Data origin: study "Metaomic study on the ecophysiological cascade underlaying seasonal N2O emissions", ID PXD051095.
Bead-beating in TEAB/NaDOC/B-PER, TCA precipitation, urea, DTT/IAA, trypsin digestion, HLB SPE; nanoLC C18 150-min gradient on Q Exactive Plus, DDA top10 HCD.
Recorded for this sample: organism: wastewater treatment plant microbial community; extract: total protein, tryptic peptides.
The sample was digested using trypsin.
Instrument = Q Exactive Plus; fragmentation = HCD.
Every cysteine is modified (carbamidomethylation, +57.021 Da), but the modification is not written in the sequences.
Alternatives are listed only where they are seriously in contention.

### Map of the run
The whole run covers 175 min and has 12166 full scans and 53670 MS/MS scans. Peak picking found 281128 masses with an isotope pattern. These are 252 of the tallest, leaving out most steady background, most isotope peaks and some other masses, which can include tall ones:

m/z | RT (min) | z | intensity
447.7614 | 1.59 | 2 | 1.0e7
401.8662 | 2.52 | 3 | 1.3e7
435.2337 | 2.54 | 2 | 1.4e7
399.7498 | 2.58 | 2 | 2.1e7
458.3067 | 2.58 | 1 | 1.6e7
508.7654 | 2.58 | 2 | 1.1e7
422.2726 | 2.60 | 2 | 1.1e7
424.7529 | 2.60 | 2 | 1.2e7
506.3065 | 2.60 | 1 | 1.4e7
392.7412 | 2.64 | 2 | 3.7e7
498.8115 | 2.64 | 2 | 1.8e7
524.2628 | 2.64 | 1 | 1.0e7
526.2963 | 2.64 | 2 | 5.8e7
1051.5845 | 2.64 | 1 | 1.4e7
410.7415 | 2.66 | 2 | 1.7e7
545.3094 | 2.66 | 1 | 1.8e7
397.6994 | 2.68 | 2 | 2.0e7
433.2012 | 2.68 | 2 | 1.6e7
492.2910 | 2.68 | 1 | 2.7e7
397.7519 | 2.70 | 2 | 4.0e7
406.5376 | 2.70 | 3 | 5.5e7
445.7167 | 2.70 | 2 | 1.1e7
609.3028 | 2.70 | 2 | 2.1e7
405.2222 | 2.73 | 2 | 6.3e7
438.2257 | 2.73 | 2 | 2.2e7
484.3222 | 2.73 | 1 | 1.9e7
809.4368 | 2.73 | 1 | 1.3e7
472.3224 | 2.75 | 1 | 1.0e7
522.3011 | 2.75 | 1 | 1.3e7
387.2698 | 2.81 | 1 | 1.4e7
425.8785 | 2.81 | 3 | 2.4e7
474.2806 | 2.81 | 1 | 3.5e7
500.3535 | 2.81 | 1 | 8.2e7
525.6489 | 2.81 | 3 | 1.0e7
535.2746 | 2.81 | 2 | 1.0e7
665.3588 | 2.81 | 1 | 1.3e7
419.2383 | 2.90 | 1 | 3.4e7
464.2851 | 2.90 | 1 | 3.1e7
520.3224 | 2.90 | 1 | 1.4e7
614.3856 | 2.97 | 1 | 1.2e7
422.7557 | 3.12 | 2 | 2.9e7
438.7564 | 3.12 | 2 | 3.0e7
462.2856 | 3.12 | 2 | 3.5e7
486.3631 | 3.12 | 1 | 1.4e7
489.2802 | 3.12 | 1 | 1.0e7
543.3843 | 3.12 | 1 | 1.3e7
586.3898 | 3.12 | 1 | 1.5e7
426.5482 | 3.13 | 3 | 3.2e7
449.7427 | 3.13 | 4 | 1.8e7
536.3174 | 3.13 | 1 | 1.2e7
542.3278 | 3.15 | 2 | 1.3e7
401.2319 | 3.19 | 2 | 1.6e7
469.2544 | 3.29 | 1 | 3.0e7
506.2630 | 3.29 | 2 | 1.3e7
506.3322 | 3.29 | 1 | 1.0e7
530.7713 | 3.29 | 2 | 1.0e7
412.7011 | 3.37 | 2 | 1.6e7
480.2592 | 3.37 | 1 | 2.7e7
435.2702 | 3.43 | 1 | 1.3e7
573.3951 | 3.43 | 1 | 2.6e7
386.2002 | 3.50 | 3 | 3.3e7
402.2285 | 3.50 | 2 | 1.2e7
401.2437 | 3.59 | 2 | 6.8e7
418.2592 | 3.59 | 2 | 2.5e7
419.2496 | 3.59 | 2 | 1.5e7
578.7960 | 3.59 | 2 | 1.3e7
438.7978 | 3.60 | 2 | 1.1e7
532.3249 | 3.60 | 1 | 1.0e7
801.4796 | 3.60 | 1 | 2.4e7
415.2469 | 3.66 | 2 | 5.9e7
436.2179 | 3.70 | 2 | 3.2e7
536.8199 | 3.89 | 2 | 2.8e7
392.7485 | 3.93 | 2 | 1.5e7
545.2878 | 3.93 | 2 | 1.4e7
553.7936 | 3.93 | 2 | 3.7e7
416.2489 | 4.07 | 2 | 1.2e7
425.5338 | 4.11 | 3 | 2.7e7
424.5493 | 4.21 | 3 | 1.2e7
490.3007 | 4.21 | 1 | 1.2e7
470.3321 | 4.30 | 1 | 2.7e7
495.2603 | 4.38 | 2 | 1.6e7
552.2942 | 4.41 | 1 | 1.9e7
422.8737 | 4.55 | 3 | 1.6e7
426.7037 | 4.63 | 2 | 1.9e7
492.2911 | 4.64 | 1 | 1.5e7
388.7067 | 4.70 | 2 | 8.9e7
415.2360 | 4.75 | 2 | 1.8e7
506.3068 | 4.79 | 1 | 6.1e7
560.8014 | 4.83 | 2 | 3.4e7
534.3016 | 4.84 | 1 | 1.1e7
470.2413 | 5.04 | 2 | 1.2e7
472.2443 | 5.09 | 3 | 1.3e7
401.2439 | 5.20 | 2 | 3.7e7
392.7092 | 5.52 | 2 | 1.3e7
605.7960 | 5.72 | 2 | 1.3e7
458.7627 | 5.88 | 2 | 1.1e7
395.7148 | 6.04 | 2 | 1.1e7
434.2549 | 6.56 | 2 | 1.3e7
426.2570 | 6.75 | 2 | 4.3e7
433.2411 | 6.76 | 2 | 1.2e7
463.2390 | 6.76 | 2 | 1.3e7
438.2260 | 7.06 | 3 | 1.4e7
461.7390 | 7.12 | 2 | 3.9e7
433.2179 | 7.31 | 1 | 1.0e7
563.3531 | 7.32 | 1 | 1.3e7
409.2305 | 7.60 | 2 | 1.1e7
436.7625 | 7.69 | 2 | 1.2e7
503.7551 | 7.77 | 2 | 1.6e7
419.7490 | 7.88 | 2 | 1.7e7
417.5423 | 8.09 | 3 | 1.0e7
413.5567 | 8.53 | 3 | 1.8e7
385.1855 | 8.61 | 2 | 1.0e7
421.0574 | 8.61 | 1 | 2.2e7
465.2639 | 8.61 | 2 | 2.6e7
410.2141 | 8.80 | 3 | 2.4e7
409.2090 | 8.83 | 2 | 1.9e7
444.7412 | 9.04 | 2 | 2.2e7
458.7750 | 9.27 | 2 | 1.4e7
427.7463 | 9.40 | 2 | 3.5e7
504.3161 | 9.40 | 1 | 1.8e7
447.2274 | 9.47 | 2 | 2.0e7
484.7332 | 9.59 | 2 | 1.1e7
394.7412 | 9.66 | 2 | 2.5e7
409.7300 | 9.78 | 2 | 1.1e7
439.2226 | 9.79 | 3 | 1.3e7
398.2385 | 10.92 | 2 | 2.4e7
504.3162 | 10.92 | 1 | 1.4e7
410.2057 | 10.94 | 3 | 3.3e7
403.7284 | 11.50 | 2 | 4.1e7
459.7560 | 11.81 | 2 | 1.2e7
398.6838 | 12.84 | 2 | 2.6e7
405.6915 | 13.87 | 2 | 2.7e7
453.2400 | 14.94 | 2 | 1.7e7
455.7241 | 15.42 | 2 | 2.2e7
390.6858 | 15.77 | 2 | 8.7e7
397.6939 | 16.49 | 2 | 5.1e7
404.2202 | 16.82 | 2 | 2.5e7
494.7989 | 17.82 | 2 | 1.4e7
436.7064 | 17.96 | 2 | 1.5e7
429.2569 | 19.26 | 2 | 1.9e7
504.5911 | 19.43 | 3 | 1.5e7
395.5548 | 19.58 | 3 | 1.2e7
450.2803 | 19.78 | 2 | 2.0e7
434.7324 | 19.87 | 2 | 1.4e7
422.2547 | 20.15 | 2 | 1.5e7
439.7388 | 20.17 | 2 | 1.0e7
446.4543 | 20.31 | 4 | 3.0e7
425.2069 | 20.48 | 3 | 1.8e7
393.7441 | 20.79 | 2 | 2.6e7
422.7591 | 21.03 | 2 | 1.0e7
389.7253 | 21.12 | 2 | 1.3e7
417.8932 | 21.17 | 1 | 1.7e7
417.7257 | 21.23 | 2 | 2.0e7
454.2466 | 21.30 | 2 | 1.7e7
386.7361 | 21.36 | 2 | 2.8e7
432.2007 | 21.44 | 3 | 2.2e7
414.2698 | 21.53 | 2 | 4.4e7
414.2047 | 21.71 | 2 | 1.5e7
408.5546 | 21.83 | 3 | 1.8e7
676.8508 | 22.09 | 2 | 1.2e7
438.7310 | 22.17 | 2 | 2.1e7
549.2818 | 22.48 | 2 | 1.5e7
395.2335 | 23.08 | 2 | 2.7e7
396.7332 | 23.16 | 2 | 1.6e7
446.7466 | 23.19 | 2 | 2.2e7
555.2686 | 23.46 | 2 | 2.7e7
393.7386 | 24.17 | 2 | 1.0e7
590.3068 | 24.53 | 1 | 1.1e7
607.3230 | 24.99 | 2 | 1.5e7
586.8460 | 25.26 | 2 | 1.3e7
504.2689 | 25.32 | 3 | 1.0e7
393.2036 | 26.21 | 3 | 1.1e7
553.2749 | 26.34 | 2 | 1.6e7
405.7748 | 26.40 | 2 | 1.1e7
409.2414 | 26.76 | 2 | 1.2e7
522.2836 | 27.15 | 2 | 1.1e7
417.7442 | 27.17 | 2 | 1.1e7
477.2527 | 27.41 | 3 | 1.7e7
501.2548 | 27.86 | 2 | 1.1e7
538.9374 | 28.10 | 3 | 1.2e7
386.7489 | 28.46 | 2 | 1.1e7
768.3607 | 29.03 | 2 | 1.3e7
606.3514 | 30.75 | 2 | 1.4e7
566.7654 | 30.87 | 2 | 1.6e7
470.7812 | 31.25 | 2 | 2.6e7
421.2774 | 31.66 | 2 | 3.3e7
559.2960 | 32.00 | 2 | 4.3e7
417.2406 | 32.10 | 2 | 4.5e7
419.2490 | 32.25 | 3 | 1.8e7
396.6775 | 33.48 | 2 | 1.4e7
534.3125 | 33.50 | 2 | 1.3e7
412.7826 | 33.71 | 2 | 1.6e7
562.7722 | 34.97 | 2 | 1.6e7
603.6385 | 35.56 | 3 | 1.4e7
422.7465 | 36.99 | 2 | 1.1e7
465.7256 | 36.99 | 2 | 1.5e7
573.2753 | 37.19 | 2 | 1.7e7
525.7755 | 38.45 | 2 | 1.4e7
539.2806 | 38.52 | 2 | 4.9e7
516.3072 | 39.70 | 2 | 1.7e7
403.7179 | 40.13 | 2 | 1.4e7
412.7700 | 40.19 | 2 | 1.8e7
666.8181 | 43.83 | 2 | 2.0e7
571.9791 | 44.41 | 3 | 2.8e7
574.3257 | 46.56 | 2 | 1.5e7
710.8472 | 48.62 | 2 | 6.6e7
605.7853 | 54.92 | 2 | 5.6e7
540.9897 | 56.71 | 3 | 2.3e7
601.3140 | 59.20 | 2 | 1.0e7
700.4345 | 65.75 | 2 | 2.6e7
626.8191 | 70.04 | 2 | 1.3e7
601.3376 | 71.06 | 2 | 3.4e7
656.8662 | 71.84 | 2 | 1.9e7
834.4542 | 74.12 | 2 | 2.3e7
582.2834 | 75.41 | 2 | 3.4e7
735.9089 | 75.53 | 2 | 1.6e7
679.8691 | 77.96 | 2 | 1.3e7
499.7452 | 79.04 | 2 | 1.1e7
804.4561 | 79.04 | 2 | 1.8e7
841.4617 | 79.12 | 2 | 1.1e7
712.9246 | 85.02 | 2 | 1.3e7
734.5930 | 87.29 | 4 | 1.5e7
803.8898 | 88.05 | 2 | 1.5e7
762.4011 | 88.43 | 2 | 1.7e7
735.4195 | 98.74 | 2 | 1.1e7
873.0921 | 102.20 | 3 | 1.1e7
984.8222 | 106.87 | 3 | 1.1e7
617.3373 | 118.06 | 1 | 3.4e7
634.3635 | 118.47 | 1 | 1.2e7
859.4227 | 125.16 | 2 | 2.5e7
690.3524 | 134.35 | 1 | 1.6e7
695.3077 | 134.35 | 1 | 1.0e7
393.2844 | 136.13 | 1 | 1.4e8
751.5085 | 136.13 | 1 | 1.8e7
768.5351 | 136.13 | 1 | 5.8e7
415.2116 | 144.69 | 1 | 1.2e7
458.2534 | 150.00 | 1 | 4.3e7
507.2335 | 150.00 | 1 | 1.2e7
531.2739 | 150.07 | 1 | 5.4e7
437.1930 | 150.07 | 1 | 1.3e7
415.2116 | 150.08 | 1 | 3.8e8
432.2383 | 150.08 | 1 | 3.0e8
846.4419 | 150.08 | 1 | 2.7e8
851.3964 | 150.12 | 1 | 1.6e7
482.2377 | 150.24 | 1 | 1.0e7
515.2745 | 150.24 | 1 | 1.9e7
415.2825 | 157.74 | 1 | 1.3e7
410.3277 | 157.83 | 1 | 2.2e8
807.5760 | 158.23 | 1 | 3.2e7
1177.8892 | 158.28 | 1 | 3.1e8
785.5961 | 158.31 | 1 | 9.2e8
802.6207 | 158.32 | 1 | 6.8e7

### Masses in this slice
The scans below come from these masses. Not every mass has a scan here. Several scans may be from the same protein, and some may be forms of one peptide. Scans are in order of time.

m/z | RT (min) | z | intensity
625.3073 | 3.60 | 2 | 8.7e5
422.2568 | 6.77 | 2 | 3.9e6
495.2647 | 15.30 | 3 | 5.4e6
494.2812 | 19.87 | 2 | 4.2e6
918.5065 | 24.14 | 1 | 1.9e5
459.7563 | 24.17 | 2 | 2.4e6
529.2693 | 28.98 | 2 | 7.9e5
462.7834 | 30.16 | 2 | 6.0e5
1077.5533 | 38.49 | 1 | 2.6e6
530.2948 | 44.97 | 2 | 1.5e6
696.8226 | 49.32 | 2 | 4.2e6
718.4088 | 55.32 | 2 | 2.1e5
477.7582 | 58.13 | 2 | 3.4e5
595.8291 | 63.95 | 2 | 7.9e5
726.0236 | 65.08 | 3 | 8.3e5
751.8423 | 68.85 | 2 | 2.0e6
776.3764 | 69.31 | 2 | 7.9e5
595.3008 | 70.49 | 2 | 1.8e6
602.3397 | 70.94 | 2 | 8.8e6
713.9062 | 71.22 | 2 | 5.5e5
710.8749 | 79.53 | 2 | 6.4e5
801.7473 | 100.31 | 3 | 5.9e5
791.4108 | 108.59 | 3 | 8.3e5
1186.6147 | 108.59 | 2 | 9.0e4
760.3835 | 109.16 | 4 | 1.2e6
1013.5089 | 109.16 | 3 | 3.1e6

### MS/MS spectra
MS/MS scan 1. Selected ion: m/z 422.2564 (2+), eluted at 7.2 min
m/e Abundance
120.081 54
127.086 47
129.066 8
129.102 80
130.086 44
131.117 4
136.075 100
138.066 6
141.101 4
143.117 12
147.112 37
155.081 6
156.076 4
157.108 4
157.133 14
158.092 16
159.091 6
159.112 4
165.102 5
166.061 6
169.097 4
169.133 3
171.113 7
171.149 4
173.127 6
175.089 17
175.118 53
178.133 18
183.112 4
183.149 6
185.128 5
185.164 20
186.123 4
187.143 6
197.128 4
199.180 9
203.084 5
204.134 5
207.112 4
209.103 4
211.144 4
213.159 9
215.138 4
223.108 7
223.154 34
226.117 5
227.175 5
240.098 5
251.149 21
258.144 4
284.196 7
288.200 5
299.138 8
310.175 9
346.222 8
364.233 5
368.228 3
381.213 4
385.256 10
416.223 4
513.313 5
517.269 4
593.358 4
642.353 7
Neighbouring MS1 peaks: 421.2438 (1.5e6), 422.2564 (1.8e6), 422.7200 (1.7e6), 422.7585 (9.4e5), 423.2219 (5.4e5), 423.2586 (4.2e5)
Ions assigned: 147.112 (y1+); 310.175 (y2+); 381.213 (y3+); 593.358 (y5+); 251.149 (b2+); 364.233 (b3+); 129.102 (y1-H2O+); 130.086 (y1-NH3+); 346.222 (b3-H2O+); 223.154 (a2+); 284.196 (LVA internal); 136.075 (imm(Y))
Top candidate: HILVAYK
Certainty: toss-up
Lower-ranked matches: HLLVAYK - toss-up
The sequence fits with Ile and with Leu.
Protein: Ribulose bisphosphate carboxylase (CRU78_00135, A0A6A7RNG5, Candidatus Accumulibacter)

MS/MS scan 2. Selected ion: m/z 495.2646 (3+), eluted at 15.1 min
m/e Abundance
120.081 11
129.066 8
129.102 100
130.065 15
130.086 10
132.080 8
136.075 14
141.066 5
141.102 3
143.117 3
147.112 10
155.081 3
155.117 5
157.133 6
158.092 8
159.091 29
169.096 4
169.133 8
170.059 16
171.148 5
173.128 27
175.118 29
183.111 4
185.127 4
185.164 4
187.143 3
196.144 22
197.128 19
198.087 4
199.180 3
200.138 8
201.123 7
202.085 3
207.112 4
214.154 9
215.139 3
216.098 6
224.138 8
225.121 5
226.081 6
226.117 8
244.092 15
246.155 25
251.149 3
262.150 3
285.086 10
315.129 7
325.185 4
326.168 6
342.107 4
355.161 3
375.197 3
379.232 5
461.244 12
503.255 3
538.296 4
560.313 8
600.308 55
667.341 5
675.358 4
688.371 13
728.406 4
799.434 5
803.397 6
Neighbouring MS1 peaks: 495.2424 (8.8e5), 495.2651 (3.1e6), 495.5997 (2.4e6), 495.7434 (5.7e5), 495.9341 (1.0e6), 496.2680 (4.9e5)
Ions assigned: 175.118 (y1+); 246.155 (y2+); 375.197 (y3+); 503.255 (y4+); 600.308 (y5+); 728.406 (y6+); 799.434 (y7+); 158.092 (y1-NH3+); 224.138 (b2-H2O+); 225.121 (b2-NH3+); 325.185 (b3-H2O+); 326.168 (b3-NH3+); 538.296 (b5-H2O+); 667.341 (b6-H2O+); 214.154 (a2+); 315.129 (NEA internal); 355.161 (PQE internal)
Top candidate: QLTVNEAKPQEAR
Certainty: near certain
Protein: RNA-binding protein (rbpA, B3U4S4, Nitrospira defluvii)

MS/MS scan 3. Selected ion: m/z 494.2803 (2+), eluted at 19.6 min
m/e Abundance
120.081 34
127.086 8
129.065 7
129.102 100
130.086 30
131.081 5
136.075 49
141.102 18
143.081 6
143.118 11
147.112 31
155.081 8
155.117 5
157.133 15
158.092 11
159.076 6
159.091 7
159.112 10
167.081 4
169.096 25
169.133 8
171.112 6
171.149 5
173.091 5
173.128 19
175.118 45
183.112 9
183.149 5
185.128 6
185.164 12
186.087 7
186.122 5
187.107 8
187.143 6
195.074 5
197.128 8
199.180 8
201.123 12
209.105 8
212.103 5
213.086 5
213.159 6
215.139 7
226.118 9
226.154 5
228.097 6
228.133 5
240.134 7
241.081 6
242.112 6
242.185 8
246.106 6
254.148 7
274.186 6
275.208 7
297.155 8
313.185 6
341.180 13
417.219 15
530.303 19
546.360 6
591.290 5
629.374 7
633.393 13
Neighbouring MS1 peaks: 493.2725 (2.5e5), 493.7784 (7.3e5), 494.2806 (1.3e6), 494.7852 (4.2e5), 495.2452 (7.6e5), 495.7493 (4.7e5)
Ions assigned: 175.118 (y1+); 417.219 (y4+); 530.303 (y5+); 629.374 (y6+); 187.107 (b2+); 158.092 (y1-NH3+); 169.096 (b2-H2O+); 240.134 (b3-H2O+); 341.180 (b4-H2O+); 159.112 (a2+)
Top candidate: VSATVLGQGR
Certainty: near certain
Protein: Large ribosomal subunit protein bL21 (rplU, A0A1H5VY40, Nitrosomonas ureae)

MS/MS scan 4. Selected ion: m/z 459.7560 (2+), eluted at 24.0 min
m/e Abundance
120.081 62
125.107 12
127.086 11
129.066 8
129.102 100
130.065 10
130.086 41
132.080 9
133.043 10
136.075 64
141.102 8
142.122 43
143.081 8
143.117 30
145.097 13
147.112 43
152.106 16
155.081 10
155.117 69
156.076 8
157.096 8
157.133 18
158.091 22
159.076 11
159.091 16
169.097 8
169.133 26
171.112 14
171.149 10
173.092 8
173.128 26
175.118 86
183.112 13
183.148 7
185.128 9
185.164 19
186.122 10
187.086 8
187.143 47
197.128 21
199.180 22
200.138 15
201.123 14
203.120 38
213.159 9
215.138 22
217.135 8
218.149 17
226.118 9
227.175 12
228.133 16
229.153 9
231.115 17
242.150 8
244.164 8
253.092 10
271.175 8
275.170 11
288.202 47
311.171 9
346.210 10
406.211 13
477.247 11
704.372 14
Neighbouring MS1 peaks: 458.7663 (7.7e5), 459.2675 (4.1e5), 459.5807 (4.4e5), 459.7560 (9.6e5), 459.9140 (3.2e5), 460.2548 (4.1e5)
Ions assigned: 147.112 (y1+); 218.149 (y2+); 406.211 (y4+); 477.247 (y5+); 704.372 (y8+); 215.138 (b2+); 129.102 (y1-H2O+); 130.086 (y1-NH3+); 200.138 (y2-H2O+); 201.123 (y2-NH3+); 197.128 (b2-H2O+); 311.171 (b4-H2O+); 187.143 (a2+); 244.164 (a3+)
Top candidate: LTGGLAGMAK
Certainty: near certain
Protein: Dihydrolipoyl dehydrogenase (lpdA, A0ABX1U3M1, Candidatus Accumulibacter)

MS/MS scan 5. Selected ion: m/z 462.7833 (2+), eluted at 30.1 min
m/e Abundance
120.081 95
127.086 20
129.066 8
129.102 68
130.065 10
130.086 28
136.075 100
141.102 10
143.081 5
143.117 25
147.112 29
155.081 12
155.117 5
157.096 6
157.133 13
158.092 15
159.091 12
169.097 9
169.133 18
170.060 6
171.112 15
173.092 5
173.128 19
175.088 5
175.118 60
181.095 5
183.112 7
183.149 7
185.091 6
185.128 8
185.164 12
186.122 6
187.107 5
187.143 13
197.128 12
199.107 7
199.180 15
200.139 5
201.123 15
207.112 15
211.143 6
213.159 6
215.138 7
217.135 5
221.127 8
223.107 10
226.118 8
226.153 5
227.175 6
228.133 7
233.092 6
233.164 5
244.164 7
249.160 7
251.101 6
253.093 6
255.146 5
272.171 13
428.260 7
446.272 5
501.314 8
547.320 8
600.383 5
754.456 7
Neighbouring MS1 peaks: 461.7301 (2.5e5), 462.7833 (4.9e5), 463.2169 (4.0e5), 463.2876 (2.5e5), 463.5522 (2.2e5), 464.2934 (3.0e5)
Ions assigned: 175.118 (y1+); 501.314 (y4+); 600.383 (y5+); 754.456 (y7+); 171.112 (b2+); 228.133 (b3+); 158.092 (y1-NH3+); 143.117 (a2+); 200.139 (a3+)
Top candidate: VAGPVNLVR
Certainty: near certain
Protein: Polyphosphate kinase (ppk, A0A5S4FC80, Candidatus Accumulibacter)

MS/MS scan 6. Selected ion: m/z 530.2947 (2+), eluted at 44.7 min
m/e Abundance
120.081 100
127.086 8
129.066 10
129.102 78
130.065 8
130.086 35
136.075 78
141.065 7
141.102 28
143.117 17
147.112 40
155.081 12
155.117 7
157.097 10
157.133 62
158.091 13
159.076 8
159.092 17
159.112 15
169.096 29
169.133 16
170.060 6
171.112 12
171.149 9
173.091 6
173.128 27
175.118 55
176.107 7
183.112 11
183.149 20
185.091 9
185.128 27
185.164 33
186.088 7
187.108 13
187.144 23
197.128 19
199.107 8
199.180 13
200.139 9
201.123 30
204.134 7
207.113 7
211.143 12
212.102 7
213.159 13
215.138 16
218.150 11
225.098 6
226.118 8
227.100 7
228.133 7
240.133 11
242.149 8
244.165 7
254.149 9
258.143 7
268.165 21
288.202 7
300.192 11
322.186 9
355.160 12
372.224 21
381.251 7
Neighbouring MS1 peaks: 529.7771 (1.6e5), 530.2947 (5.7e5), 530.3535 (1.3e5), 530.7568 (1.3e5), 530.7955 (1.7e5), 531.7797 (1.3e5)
Ions assigned: 147.112 (y1+); 218.150 (y2+); 372.224 (y4+); 185.128 (b2+); 129.102 (y1-H2O+); 130.086 (y1-NH3+); 200.139 (y2-H2O+); 201.123 (y2-NH3+); 157.133 (a2+); 226.118 (GPA internal); 120.081 (imm(F))
Top candidate: ALQLFDGPAK
Certainty: toss-up
Lower-ranked matches: AIQLFDGPAK - toss-up
The sequence fits with Ile and with Leu.
Protein: a variant or close relative of Ribulose bisphosphate carboxylase (CRU78_00135, A0A6A7RNG5, Candidatus Accumulibacter)

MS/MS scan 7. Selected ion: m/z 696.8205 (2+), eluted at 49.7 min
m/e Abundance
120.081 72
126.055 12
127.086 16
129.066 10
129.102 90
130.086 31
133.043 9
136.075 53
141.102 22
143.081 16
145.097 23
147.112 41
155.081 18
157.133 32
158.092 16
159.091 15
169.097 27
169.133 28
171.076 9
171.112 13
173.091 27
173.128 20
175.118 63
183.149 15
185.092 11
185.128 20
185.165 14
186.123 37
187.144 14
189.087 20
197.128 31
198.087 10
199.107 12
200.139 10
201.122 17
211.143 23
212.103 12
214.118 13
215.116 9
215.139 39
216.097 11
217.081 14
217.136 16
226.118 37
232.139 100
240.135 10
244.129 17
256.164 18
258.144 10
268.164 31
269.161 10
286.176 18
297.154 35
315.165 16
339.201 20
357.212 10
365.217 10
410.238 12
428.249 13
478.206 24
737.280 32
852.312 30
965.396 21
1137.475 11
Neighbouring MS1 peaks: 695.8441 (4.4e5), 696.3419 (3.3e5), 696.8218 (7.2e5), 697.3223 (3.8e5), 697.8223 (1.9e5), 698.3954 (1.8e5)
Ions assigned: 175.118 (y1+); 232.139 (y2+); 478.206 (y4+); 737.280 (y7+); 852.312 (y8+); 965.396 (y9+); 1137.475 (y11+); 143.081 (b2+); 256.164 (b3+); 357.212 (b4+); 428.249 (b5+); 158.092 (y1-NH3+); 215.116 (y2-NH3+); 339.201 (b4-H2O+); 410.238 (b5-H2O+); 268.164 (AIT-H2O internal); 286.176 (AIT internal)
Top candidate: AAITALN[Deamidated]GSDMDGR
Certainty: near certain
Protein: RNA-binding protein (rbpA, B3U4S4, Nitrospira defluvii)

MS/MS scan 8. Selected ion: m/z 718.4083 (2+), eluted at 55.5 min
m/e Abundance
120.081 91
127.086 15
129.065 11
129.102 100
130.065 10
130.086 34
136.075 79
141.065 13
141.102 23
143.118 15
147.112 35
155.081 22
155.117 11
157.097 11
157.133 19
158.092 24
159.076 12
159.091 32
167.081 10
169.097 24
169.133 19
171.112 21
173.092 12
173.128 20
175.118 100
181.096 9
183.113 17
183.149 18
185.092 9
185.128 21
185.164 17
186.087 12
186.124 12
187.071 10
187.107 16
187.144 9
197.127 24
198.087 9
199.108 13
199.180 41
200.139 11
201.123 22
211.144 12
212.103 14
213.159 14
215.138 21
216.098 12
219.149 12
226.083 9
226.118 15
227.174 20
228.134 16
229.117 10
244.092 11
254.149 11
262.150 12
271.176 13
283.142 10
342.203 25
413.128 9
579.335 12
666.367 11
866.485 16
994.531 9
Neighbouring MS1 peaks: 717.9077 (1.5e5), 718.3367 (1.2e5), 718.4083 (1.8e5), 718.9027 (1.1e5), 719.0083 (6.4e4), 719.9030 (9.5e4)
Ions assigned: 175.118 (y1+); 579.335 (y5+); 666.367 (y6+); 866.485 (y8+); 994.531 (y9+); 227.174 (b2+); 342.203 (b3+); 158.092 (y1-NH3+); 199.180 (a2+)
Top candidate: IIDVQSLSPVHAR via the M+1 peak
Certainty: near certain
Protein: DNA-directed RNA polymerase subunit alpha (rpoA, A0A6A7RWJ1, Candidatus Accumulibacter)

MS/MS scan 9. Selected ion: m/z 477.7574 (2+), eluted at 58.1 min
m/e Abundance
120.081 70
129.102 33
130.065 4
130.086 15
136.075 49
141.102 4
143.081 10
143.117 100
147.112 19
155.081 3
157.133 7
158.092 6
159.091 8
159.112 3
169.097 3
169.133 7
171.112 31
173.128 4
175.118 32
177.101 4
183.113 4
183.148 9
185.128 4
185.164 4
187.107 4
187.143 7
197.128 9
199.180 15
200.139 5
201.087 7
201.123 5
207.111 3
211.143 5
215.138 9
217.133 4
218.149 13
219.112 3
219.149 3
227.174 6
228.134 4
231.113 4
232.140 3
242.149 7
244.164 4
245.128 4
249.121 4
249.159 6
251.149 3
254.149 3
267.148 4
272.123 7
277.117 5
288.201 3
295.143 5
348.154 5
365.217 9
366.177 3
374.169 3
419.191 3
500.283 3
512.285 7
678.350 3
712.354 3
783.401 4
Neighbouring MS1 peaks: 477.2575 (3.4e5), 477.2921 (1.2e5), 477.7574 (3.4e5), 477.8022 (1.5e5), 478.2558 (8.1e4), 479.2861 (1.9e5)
Ions assigned: 147.112 (y1+); 218.149 (y2+); 365.217 (y3+); 512.285 (y4+); 783.401 (y7+); 171.112 (b2+); 242.149 (b3+); 129.102 (y1-H2O+); 130.086 (y1-NH3+); 200.139 (y2-H2O+); 201.123 (y2-NH3+); 143.117 (a2+); 143.081 (AA internal); 157.133 (LA-CO internal); 185.128 (LA internal); 201.087 (AE internal); 219.112 (FA internal); 249.121 (EF-CO internal); 267.148 (FF-CO internal); 272.123 (AAE internal); 277.117 (EF internal); 295.143 (FF internal); 348.154 (AEF internal); 366.177 (FFA internal); 419.191 (AAEF internal); 120.081 (imm(F))
Top candidate: GLAAEFFAK via the M+1 peak
Certainty: near certain
Protein: C4-dicarboxylate-binding periplasmic protein (dctP, A0A084Y6G2, Candidatus Accumulibacter)

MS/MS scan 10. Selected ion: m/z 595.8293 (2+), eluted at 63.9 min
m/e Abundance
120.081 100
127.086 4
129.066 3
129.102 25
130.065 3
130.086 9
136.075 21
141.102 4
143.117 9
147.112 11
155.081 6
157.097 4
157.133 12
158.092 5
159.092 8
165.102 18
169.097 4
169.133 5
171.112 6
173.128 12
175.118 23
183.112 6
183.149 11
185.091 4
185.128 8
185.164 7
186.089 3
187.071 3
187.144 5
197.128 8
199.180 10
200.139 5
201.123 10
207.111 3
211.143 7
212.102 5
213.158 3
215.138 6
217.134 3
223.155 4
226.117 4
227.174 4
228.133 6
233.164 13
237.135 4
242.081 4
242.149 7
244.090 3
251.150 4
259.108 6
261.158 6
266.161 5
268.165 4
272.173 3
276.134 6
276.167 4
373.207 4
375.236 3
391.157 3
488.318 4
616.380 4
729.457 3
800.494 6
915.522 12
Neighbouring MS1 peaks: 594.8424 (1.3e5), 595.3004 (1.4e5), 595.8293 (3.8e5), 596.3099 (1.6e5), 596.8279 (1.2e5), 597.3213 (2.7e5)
Ions assigned: 175.118 (y1+); 276.167 (y2+); 375.236 (y3+); 488.318 (y4+); 616.380 (y5+); 729.457 (y6+); 800.494 (y7+); 915.522 (y8+); 276.134 (b2+); 391.157 (b3+); 158.092 (y1-NH3+); 259.108 (b2-NH3+); 120.081 (imm(F))
Top candidate: FQDALQLVTR
Certainty: likely

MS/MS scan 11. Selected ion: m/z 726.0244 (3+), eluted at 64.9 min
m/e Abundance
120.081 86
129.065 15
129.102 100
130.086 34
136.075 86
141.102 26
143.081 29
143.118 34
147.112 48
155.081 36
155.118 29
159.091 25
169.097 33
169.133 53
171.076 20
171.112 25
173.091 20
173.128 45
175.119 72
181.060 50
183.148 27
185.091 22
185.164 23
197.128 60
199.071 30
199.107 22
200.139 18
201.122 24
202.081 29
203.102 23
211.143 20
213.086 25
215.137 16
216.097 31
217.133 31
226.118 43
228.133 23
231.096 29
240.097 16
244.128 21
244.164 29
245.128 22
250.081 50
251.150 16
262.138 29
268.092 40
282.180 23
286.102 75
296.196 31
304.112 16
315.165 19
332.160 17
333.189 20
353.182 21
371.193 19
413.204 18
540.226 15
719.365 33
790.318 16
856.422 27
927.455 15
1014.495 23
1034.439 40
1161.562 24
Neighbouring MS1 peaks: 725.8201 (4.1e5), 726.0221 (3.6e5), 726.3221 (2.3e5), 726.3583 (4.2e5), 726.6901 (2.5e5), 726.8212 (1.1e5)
Ions assigned: 175.119 (y1+); 333.189 (y3+); 719.365 (y7+); 856.422 (y8+); 927.455 (y9+); 1014.495 (y10+); 1161.562 (y11+); 143.081 (b2+); 244.128 (b3+); 226.118 (b3-H2O+); 120.081 (imm(F))
Top candidate: AATESQLSNLFSAHGTVESAR
Certainty: very likely
Protein: RNA-binding protein (rbpA, B3U4S4, Nitrospira defluvii)

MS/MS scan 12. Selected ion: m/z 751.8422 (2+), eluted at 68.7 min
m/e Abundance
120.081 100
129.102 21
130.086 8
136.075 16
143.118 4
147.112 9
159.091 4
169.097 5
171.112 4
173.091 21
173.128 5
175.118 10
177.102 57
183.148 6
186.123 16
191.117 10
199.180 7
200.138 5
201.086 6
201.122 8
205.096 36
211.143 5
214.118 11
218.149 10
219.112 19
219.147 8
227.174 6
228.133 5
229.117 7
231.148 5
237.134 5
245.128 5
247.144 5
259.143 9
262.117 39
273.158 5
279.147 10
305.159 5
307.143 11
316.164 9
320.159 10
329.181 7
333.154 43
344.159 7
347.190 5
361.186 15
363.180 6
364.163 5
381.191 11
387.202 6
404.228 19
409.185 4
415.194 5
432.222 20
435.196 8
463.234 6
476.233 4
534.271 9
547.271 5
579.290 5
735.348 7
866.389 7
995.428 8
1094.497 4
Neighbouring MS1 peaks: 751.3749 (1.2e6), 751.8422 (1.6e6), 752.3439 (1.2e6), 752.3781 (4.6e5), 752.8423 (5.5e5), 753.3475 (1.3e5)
Ions assigned: 147.112 (y1+); 218.149 (y2+); 347.190 (y3+); 476.233 (y4+); 547.271 (y5+); 735.348 (y7+); 866.389 (y8+); 995.428 (y9+); 1094.497 (y10+); 205.096 (b2+); 262.117 (b3+); 409.185 (b4+); 129.102 (y1-H2O+); 130.086 (y1-NH3+); 200.138 (y2-H2O+); 201.122 (y2-NH3+); 329.181 (y3-H2O+); 177.102 (a2+); 381.191 (a4+); 173.091 (TA internal); 201.086 (AE internal); 219.147 (FV-CO internal); 229.117 (VE internal); 247.144 (FV internal); 120.081 (imm(F))
Top candidate: GFGFVEMSTAEEAK
Certainty: near certain
Protein: RNA-binding protein (rbpA, B3U4S4, Nitrospira defluvii)

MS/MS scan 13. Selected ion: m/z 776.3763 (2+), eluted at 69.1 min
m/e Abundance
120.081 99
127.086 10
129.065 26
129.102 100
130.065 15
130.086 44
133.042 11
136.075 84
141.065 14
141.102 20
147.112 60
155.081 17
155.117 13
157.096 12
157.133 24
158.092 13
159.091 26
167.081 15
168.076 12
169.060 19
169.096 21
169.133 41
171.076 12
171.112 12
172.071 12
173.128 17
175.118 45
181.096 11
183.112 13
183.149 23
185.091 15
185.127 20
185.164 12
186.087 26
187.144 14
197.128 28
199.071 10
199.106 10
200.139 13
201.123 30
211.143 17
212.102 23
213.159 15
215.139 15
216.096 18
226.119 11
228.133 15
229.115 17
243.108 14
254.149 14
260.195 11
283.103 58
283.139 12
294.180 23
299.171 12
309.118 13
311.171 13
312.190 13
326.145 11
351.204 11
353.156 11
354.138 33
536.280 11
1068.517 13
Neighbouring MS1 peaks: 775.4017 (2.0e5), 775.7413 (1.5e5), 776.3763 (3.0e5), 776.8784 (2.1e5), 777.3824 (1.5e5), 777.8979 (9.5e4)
Ions assigned: 147.112 (y1+); 294.180 (y2+); 351.204 (y3+); 536.280 (y6+); 186.087 (b2+); 129.102 (y1-H2O+); 130.086 (y1-NH3+); 168.076 (b2-H2O+); 169.060 (b2-NH3+); 283.103 (b3-NH3+); 353.156 (b4-H2O+); 354.138 (b4-NH3+); 158.092 (a2+); 243.108 (GNA internal); 299.171 (NAL internal); 120.081 (imm(F)); 159.091 (imm(W))
Top candidate: QGNALSWATSGGAGFK
Certainty: very likely
Protein: Small ribosomal subunit protein uS11 (rpsK, A0ABX1TXH6, Candidatus Accumulibacter)

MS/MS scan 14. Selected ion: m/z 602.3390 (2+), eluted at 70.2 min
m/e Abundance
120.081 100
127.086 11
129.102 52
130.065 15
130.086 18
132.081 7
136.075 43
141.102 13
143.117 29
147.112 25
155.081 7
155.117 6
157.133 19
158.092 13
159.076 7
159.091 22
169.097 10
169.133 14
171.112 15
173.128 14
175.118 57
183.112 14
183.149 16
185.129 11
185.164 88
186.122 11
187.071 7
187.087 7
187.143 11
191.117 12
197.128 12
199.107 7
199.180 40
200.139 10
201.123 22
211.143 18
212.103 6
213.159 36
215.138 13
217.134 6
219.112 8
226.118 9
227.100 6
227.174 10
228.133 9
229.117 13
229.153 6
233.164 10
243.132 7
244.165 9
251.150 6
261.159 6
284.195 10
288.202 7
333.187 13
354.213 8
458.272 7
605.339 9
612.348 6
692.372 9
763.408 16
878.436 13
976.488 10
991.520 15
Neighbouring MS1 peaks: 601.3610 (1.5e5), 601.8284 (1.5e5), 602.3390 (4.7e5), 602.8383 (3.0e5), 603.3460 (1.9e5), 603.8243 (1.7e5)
Ions assigned: 175.118 (y1+); 458.272 (y4+); 605.339 (y5+); 692.372 (y6+); 763.408 (y7+); 878.436 (y8+); 991.520 (y9+); 213.159 (b2+); 158.092 (y1-NH3+); 354.213 (y3-NH3+); 185.164 (a2+); 120.081 (imm(F))
Top candidate: LVLDASFSPVR
Certainty: near certain
Protein: DNA-directed RNA polymerase subunit alpha (rpoA, A0A6A7RWJ1, Candidatus Accumulibacter)

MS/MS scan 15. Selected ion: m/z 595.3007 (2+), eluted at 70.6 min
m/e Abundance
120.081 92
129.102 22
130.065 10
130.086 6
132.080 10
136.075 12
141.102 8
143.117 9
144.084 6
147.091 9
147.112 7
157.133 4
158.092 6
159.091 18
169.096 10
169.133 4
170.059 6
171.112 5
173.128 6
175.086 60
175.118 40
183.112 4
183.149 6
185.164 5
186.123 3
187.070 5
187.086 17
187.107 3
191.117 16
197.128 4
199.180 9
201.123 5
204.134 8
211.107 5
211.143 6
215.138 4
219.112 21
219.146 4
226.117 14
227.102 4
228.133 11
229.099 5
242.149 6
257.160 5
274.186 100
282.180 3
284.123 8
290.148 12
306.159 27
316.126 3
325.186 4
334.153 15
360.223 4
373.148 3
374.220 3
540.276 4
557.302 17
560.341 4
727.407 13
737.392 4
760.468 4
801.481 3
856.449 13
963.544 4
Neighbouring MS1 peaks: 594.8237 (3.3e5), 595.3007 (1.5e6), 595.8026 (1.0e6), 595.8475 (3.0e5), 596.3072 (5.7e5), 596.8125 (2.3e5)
Ions assigned: 175.118 (y1+); 274.186 (y2+); 557.302 (y5+); 727.407 (y7+); 856.449 (y8+); 334.153 (b2+); 158.092 (y1-NH3+); 257.160 (y2-NH3+); 540.276 (y5-NH3+); 306.159 (a2+); 141.102 (PA-CO internal); 143.117 (GL-CO internal); 169.096 (PA internal); 171.112 (GL internal); 183.149 (LP-CO internal); 187.070 (EG internal); 211.143 (LP internal); 282.180 (LPA internal); 284.123 (PAD internal); 316.126 (WE internal); 373.148 (WEG internal); 120.081 (imm(F)); 159.091 (imm(W))
Top candidate: FWEGLPADVR
Certainty: near certain
Protein: C4-dicarboxylate-binding periplasmic protein (dctP, A0A084Y6G2, Candidatus Accumulibacter)

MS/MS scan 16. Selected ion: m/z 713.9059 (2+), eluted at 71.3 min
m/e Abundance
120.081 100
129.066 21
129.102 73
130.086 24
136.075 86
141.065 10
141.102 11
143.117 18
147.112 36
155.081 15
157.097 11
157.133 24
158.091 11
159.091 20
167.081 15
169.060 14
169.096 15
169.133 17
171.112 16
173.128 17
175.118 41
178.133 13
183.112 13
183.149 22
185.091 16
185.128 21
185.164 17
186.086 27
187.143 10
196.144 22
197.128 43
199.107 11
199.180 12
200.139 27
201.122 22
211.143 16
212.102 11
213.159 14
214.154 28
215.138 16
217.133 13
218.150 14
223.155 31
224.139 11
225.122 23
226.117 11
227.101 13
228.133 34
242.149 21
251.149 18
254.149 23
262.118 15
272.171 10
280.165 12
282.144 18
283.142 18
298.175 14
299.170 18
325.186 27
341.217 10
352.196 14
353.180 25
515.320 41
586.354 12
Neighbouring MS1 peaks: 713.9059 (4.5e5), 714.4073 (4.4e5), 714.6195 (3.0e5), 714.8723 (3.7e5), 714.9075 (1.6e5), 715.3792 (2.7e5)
Ions assigned: 147.112 (y1+); 218.150 (y2+); 515.320 (y5+); 586.354 (y6+); 242.149 (b2+); 299.170 (b3+); 129.102 (y1-H2O+); 130.086 (y1-NH3+); 200.139 (y2-H2O+); 201.122 (y2-NH3+); 341.217 (y7-H2O++); 224.139 (b2-H2O+); 225.122 (b2-NH3+); 282.144 (b3-NH3+); 352.196 (b4-H2O+); 353.180 (b4-NH3+); 214.154 (a2+); 228.133 (GAV internal); 280.165 (PSL-H2O internal); 298.175 (PSL internal)
Top candidate: QLGAVQMLAPSLAK
Certainty: very likely
Protein: C4-dicarboxylate-binding periplasmic protein (dctP, A0A084Y6G2, Candidatus Accumulibacter)

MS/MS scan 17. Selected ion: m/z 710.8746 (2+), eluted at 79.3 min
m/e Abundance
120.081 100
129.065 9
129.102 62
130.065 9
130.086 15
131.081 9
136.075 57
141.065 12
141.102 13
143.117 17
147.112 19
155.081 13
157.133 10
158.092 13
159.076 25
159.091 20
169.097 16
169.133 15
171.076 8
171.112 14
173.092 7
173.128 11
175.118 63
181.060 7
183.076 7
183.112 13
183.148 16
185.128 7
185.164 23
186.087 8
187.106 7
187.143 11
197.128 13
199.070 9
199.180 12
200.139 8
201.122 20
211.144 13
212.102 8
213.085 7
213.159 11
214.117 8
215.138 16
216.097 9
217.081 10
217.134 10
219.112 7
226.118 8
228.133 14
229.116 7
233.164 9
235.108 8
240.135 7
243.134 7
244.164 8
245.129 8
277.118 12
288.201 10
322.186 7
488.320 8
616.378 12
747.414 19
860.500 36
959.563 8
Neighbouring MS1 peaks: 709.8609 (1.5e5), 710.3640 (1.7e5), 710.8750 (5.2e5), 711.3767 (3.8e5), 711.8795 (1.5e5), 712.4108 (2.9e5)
Ions assigned: 175.118 (y1+); 288.201 (y2+); 488.320 (y4+); 616.378 (y5+); 747.414 (y6+); 860.500 (y7+); 959.563 (y8+); 159.076 (b2+); 158.092 (y1-NH3+); 141.065 (b2-H2O+); 131.081 (a2+)
Top candidate: TGTDSVLMQSLLR
Certainty: toss-up
Lower-ranked matches: TGTDSVLMQSLIR - toss-up
The sequence fits with Ile and with Leu.
Protein: Polyphosphate kinase (ppk, A0A5S4FC80, Candidatus Accumulibacter)

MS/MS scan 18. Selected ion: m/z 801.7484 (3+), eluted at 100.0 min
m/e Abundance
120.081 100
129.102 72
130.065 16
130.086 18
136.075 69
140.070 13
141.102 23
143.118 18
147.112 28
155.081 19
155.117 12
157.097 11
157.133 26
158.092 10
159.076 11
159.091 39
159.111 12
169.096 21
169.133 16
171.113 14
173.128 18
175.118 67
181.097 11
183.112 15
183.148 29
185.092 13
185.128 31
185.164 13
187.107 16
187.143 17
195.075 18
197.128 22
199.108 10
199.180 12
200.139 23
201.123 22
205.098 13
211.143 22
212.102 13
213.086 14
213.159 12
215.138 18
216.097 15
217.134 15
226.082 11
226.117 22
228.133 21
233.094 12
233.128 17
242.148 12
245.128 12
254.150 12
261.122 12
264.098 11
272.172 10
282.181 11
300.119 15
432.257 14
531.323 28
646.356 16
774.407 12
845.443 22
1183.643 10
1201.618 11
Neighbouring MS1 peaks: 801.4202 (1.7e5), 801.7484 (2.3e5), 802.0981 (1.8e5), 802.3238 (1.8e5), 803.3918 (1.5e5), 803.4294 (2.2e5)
Ions assigned: nothing assigned
Top candidate: unknown

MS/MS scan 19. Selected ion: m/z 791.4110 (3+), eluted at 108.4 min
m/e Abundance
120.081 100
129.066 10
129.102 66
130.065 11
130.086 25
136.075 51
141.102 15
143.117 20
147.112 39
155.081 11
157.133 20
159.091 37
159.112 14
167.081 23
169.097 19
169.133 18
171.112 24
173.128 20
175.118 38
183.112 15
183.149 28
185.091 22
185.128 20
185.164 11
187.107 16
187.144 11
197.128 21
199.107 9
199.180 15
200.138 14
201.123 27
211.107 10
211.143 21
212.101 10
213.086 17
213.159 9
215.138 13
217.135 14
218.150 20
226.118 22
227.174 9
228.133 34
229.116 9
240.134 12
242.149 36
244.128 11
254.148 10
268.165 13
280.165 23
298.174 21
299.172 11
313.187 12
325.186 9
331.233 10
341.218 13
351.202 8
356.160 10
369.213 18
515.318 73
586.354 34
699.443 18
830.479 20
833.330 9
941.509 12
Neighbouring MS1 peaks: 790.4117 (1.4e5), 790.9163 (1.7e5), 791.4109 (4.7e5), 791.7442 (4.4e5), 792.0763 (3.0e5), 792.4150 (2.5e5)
Against scan 16, this peptide measures about 945.41 Da heavier. Shared peaks include that scan's y1+, y2+, y5+ and y6+.
Ions assigned: 147.112 (y1+); 218.150 (y2+); 331.233 (y3+); 515.318 (y5+); 586.354 (y6+); 699.443 (y7+); 830.479 (y8+); 244.128 (b2+); 833.330 (b7+); 129.102 (y1-H2O+); 130.086 (y1-NH3+); 200.138 (y2-H2O+); 201.123 (y2-NH3+); 341.218 (y7-H2O++); 941.509 (y9-NH3+); 226.118 (b2-H2O+); 228.133 (GAV internal); 242.149 (LGA internal); 280.165 (PSL-H2O internal); 298.174 (PSL internal); 299.172 (QLG internal); 313.187 (ALQ internal); 369.213 (LAPS internal)
Top candidate: DKEEMEALQLGAVQMLAPSLAK
Certainty: very likely
Protein: C4-dicarboxylate-binding periplasmic protein (dctP, A0A084Y6G2, Candidatus Accumulibacter)

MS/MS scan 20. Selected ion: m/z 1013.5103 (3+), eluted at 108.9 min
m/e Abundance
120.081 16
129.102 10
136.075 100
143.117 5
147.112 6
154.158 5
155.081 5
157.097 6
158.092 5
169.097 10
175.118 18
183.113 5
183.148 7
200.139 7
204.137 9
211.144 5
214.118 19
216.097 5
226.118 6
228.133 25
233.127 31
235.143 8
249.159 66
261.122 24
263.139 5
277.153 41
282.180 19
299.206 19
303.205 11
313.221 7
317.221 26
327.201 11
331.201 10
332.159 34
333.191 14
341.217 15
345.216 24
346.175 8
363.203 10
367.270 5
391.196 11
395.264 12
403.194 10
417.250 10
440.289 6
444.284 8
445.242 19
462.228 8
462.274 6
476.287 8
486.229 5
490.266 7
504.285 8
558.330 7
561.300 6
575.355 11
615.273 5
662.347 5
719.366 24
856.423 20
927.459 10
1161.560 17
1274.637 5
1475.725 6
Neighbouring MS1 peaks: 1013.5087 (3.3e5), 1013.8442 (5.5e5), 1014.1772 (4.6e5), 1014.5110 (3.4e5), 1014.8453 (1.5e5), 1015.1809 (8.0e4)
Relative to scan 11, this peptide measures about 862.46 Da heavier. Shared peaks include scan 11's y1+, y3+, y7+, y8+, y9+ and y11+.
Ions assigned: 175.118 (y1+); 333.191 (y3+); 462.228 (y4+); 561.300 (y5+); 662.347 (y6+); 719.366 (y7+); 856.423 (y8+); 927.459 (y9+); 1161.560 (y11+); 1274.637 (y12+); 1475.725 (y14+); 277.153 (b2+); 490.266 (b5+); 158.092 (y1-NH3+); 249.159 (a2+); 129.102 (VG-CO internal); 157.097 (VG internal); 183.148 (LP-CO internal); 200.139 (NL-CO internal); 211.144 (LP internal); 214.118 (VGG internal); 216.097 (SQ internal); 228.133 (NL internal); 233.127 (PY-CO internal); 235.143 (YV-CO internal); 261.122 (PY internal); 263.139 (YV internal); 327.201 (VGGL internal); 332.159 (PYA internal); 403.194 (PYAA internal); 445.242 (LPYA internal); 120.081 (imm(F)); 136.075 (imm(Y))
Top candidate: LYVGGLPYAATESQLSNLFSAHGTVESAR
Certainty: very likely
Protein: RNA-binding protein (rbpA, B3U4S4, Nitrospira defluvii)

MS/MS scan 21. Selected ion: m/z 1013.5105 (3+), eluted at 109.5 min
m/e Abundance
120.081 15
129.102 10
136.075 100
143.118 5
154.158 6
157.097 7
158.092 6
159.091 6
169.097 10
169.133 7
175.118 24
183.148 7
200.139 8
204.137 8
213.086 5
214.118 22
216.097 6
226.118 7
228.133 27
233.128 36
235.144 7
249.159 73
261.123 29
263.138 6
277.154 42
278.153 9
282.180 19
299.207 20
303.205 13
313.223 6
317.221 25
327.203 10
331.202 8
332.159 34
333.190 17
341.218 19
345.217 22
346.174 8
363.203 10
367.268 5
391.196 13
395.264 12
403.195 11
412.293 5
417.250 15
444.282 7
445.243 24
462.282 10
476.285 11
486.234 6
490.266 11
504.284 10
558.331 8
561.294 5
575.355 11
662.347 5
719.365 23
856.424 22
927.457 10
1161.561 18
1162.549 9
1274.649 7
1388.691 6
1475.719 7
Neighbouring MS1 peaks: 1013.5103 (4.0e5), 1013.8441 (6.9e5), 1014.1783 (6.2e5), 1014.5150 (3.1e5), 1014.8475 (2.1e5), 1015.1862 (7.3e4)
Same precursor as scan 20. The peaks in common include scan 20's y5+, y6+, y7+, y8+, y9+, y11+, y12+ and y14+.
Ions assigned: 175.118 (y1+); 333.190 (y3+); 561.294 (y5+); 662.347 (y6+); 719.365 (y7+); 856.424 (y8+); 927.457 (y9+); 1161.561 (y11+); 1274.649 (y12+); 1388.691 (y13+); 1475.719 (y14+); 277.154 (b2+); 490.266 (b5+); 158.092 (y1-NH3+); 249.159 (a2+); 129.102 (VG-CO internal); 157.097 (VG internal); 200.139 (NL-CO internal); 214.118 (VGG internal); 216.097 (SQ internal); 228.133 (NL internal); 233.128 (PY-CO internal); 235.144 (YV-CO internal); 261.123 (PY internal); 263.138 (YV internal); 327.203 (VGGL internal); 332.159 (PYA internal); 403.195 (PYAA internal); 445.243 (LPYA internal); 120.081 (imm(F)); 136.075 (imm(Y))
Top candidate: LYVGGLPYAATESQLSNLFSAHGTVESAR
Certainty: very likely
Protein: RNA-binding protein (rbpA, B3U4S4, Nitrospira defluvii)

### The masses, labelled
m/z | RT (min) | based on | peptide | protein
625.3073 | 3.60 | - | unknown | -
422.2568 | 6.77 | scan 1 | HILVAYK (I or L uncertain) | Ribulose bisphosphate carboxylase (A0A6A7RNG5)
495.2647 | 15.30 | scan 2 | QLTVNEAKPQEAR | rbpA
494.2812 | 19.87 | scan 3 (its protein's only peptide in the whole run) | VSATVLGQGR | rplU (rests on one peptide)
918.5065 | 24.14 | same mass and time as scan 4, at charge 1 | LTGGLAGMAK | lpdA
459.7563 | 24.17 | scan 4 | LTGGLAGMAK | lpdA
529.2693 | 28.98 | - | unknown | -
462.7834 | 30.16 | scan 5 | VAGPVNLVR | ppk
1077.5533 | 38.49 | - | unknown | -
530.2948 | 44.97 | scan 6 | ALQLFDGPAK (I or L uncertain) | a variant or close relative of Ribulose bisphosphate carboxylase (A0A6A7RNG5)
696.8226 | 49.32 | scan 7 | AAITALN[Deamidated]GSDMDGR | rbpA
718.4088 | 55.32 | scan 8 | IIDVQSLSPVHAR via the M+1 peak | rpoA
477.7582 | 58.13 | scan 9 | GLAAEFFAK via the M+1 peak | dctP
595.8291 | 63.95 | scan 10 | FQDALQLVTR (uncertain) | -
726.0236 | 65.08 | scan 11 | AATESQLSNLFSAHGTVESAR | rbpA
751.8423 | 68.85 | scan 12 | GFGFVEMSTAEEAK | rbpA
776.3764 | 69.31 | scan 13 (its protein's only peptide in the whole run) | QGNALSWATSGGAGFK | rpsK (rests on one peptide)
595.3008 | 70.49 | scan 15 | FWEGLPADVR | dctP
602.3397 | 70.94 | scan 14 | LVLDASFSPVR | rpoA
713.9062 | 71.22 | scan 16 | QLGAVQMLAPSLAK | dctP
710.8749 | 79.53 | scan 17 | TGTDSVLMQSLLR (I or L uncertain) | ppk
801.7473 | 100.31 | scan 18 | unknown | -
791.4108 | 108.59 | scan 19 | DKEEMEALQLGAVQMLAPSLAK | dctP
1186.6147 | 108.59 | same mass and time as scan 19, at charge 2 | DKEEMEALQLGAVQMLAPSLAK | dctP
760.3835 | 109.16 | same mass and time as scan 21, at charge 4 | LYVGGLPYAATESQLSNLFSAHGTVESAR | rbpA
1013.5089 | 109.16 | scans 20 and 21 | LYVGGLPYAATESQLSNLFSAHGTVESAR | rbpA

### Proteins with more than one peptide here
- Scans 1 and 6: 2 peptides of Ribulose bisphosphate carboxylase (CRU78_00135, A0A6A7RNG5, Candidatus Accumulibacter) or of its close relatives.
- Scans 2, 7, 11, 12, 20 and 21: 5 peptides of RNA-binding protein (rbpA, B3U4S4, Nitrospira defluvii). These scans cover residues 5-33 and 45-85 of its 107 residues.
- Scans 5 and 17: 2 peptides of Polyphosphate kinase (ppk, A0A5S4FC80, Candidatus Accumulibacter). These scans cover residues 309-317 and 393-405 of its 706 residues.
- Scans 8 and 14: 2 peptides of DNA-directed RNA polymerase subunit alpha (rpoA, A0A6A7RWJ1, Candidatus Accumulibacter). These scans cover residues 11-23 and 167-177 of its 324 residues.
- Scans 9, 15, 16 and 19: 4 peptides of C4-dicarboxylate-binding periplasmic protein (dctP, A0A084Y6G2, Candidatus Accumulibacter). These scans cover residues 43-51, 74-95 and 246-255 of its 337 residues.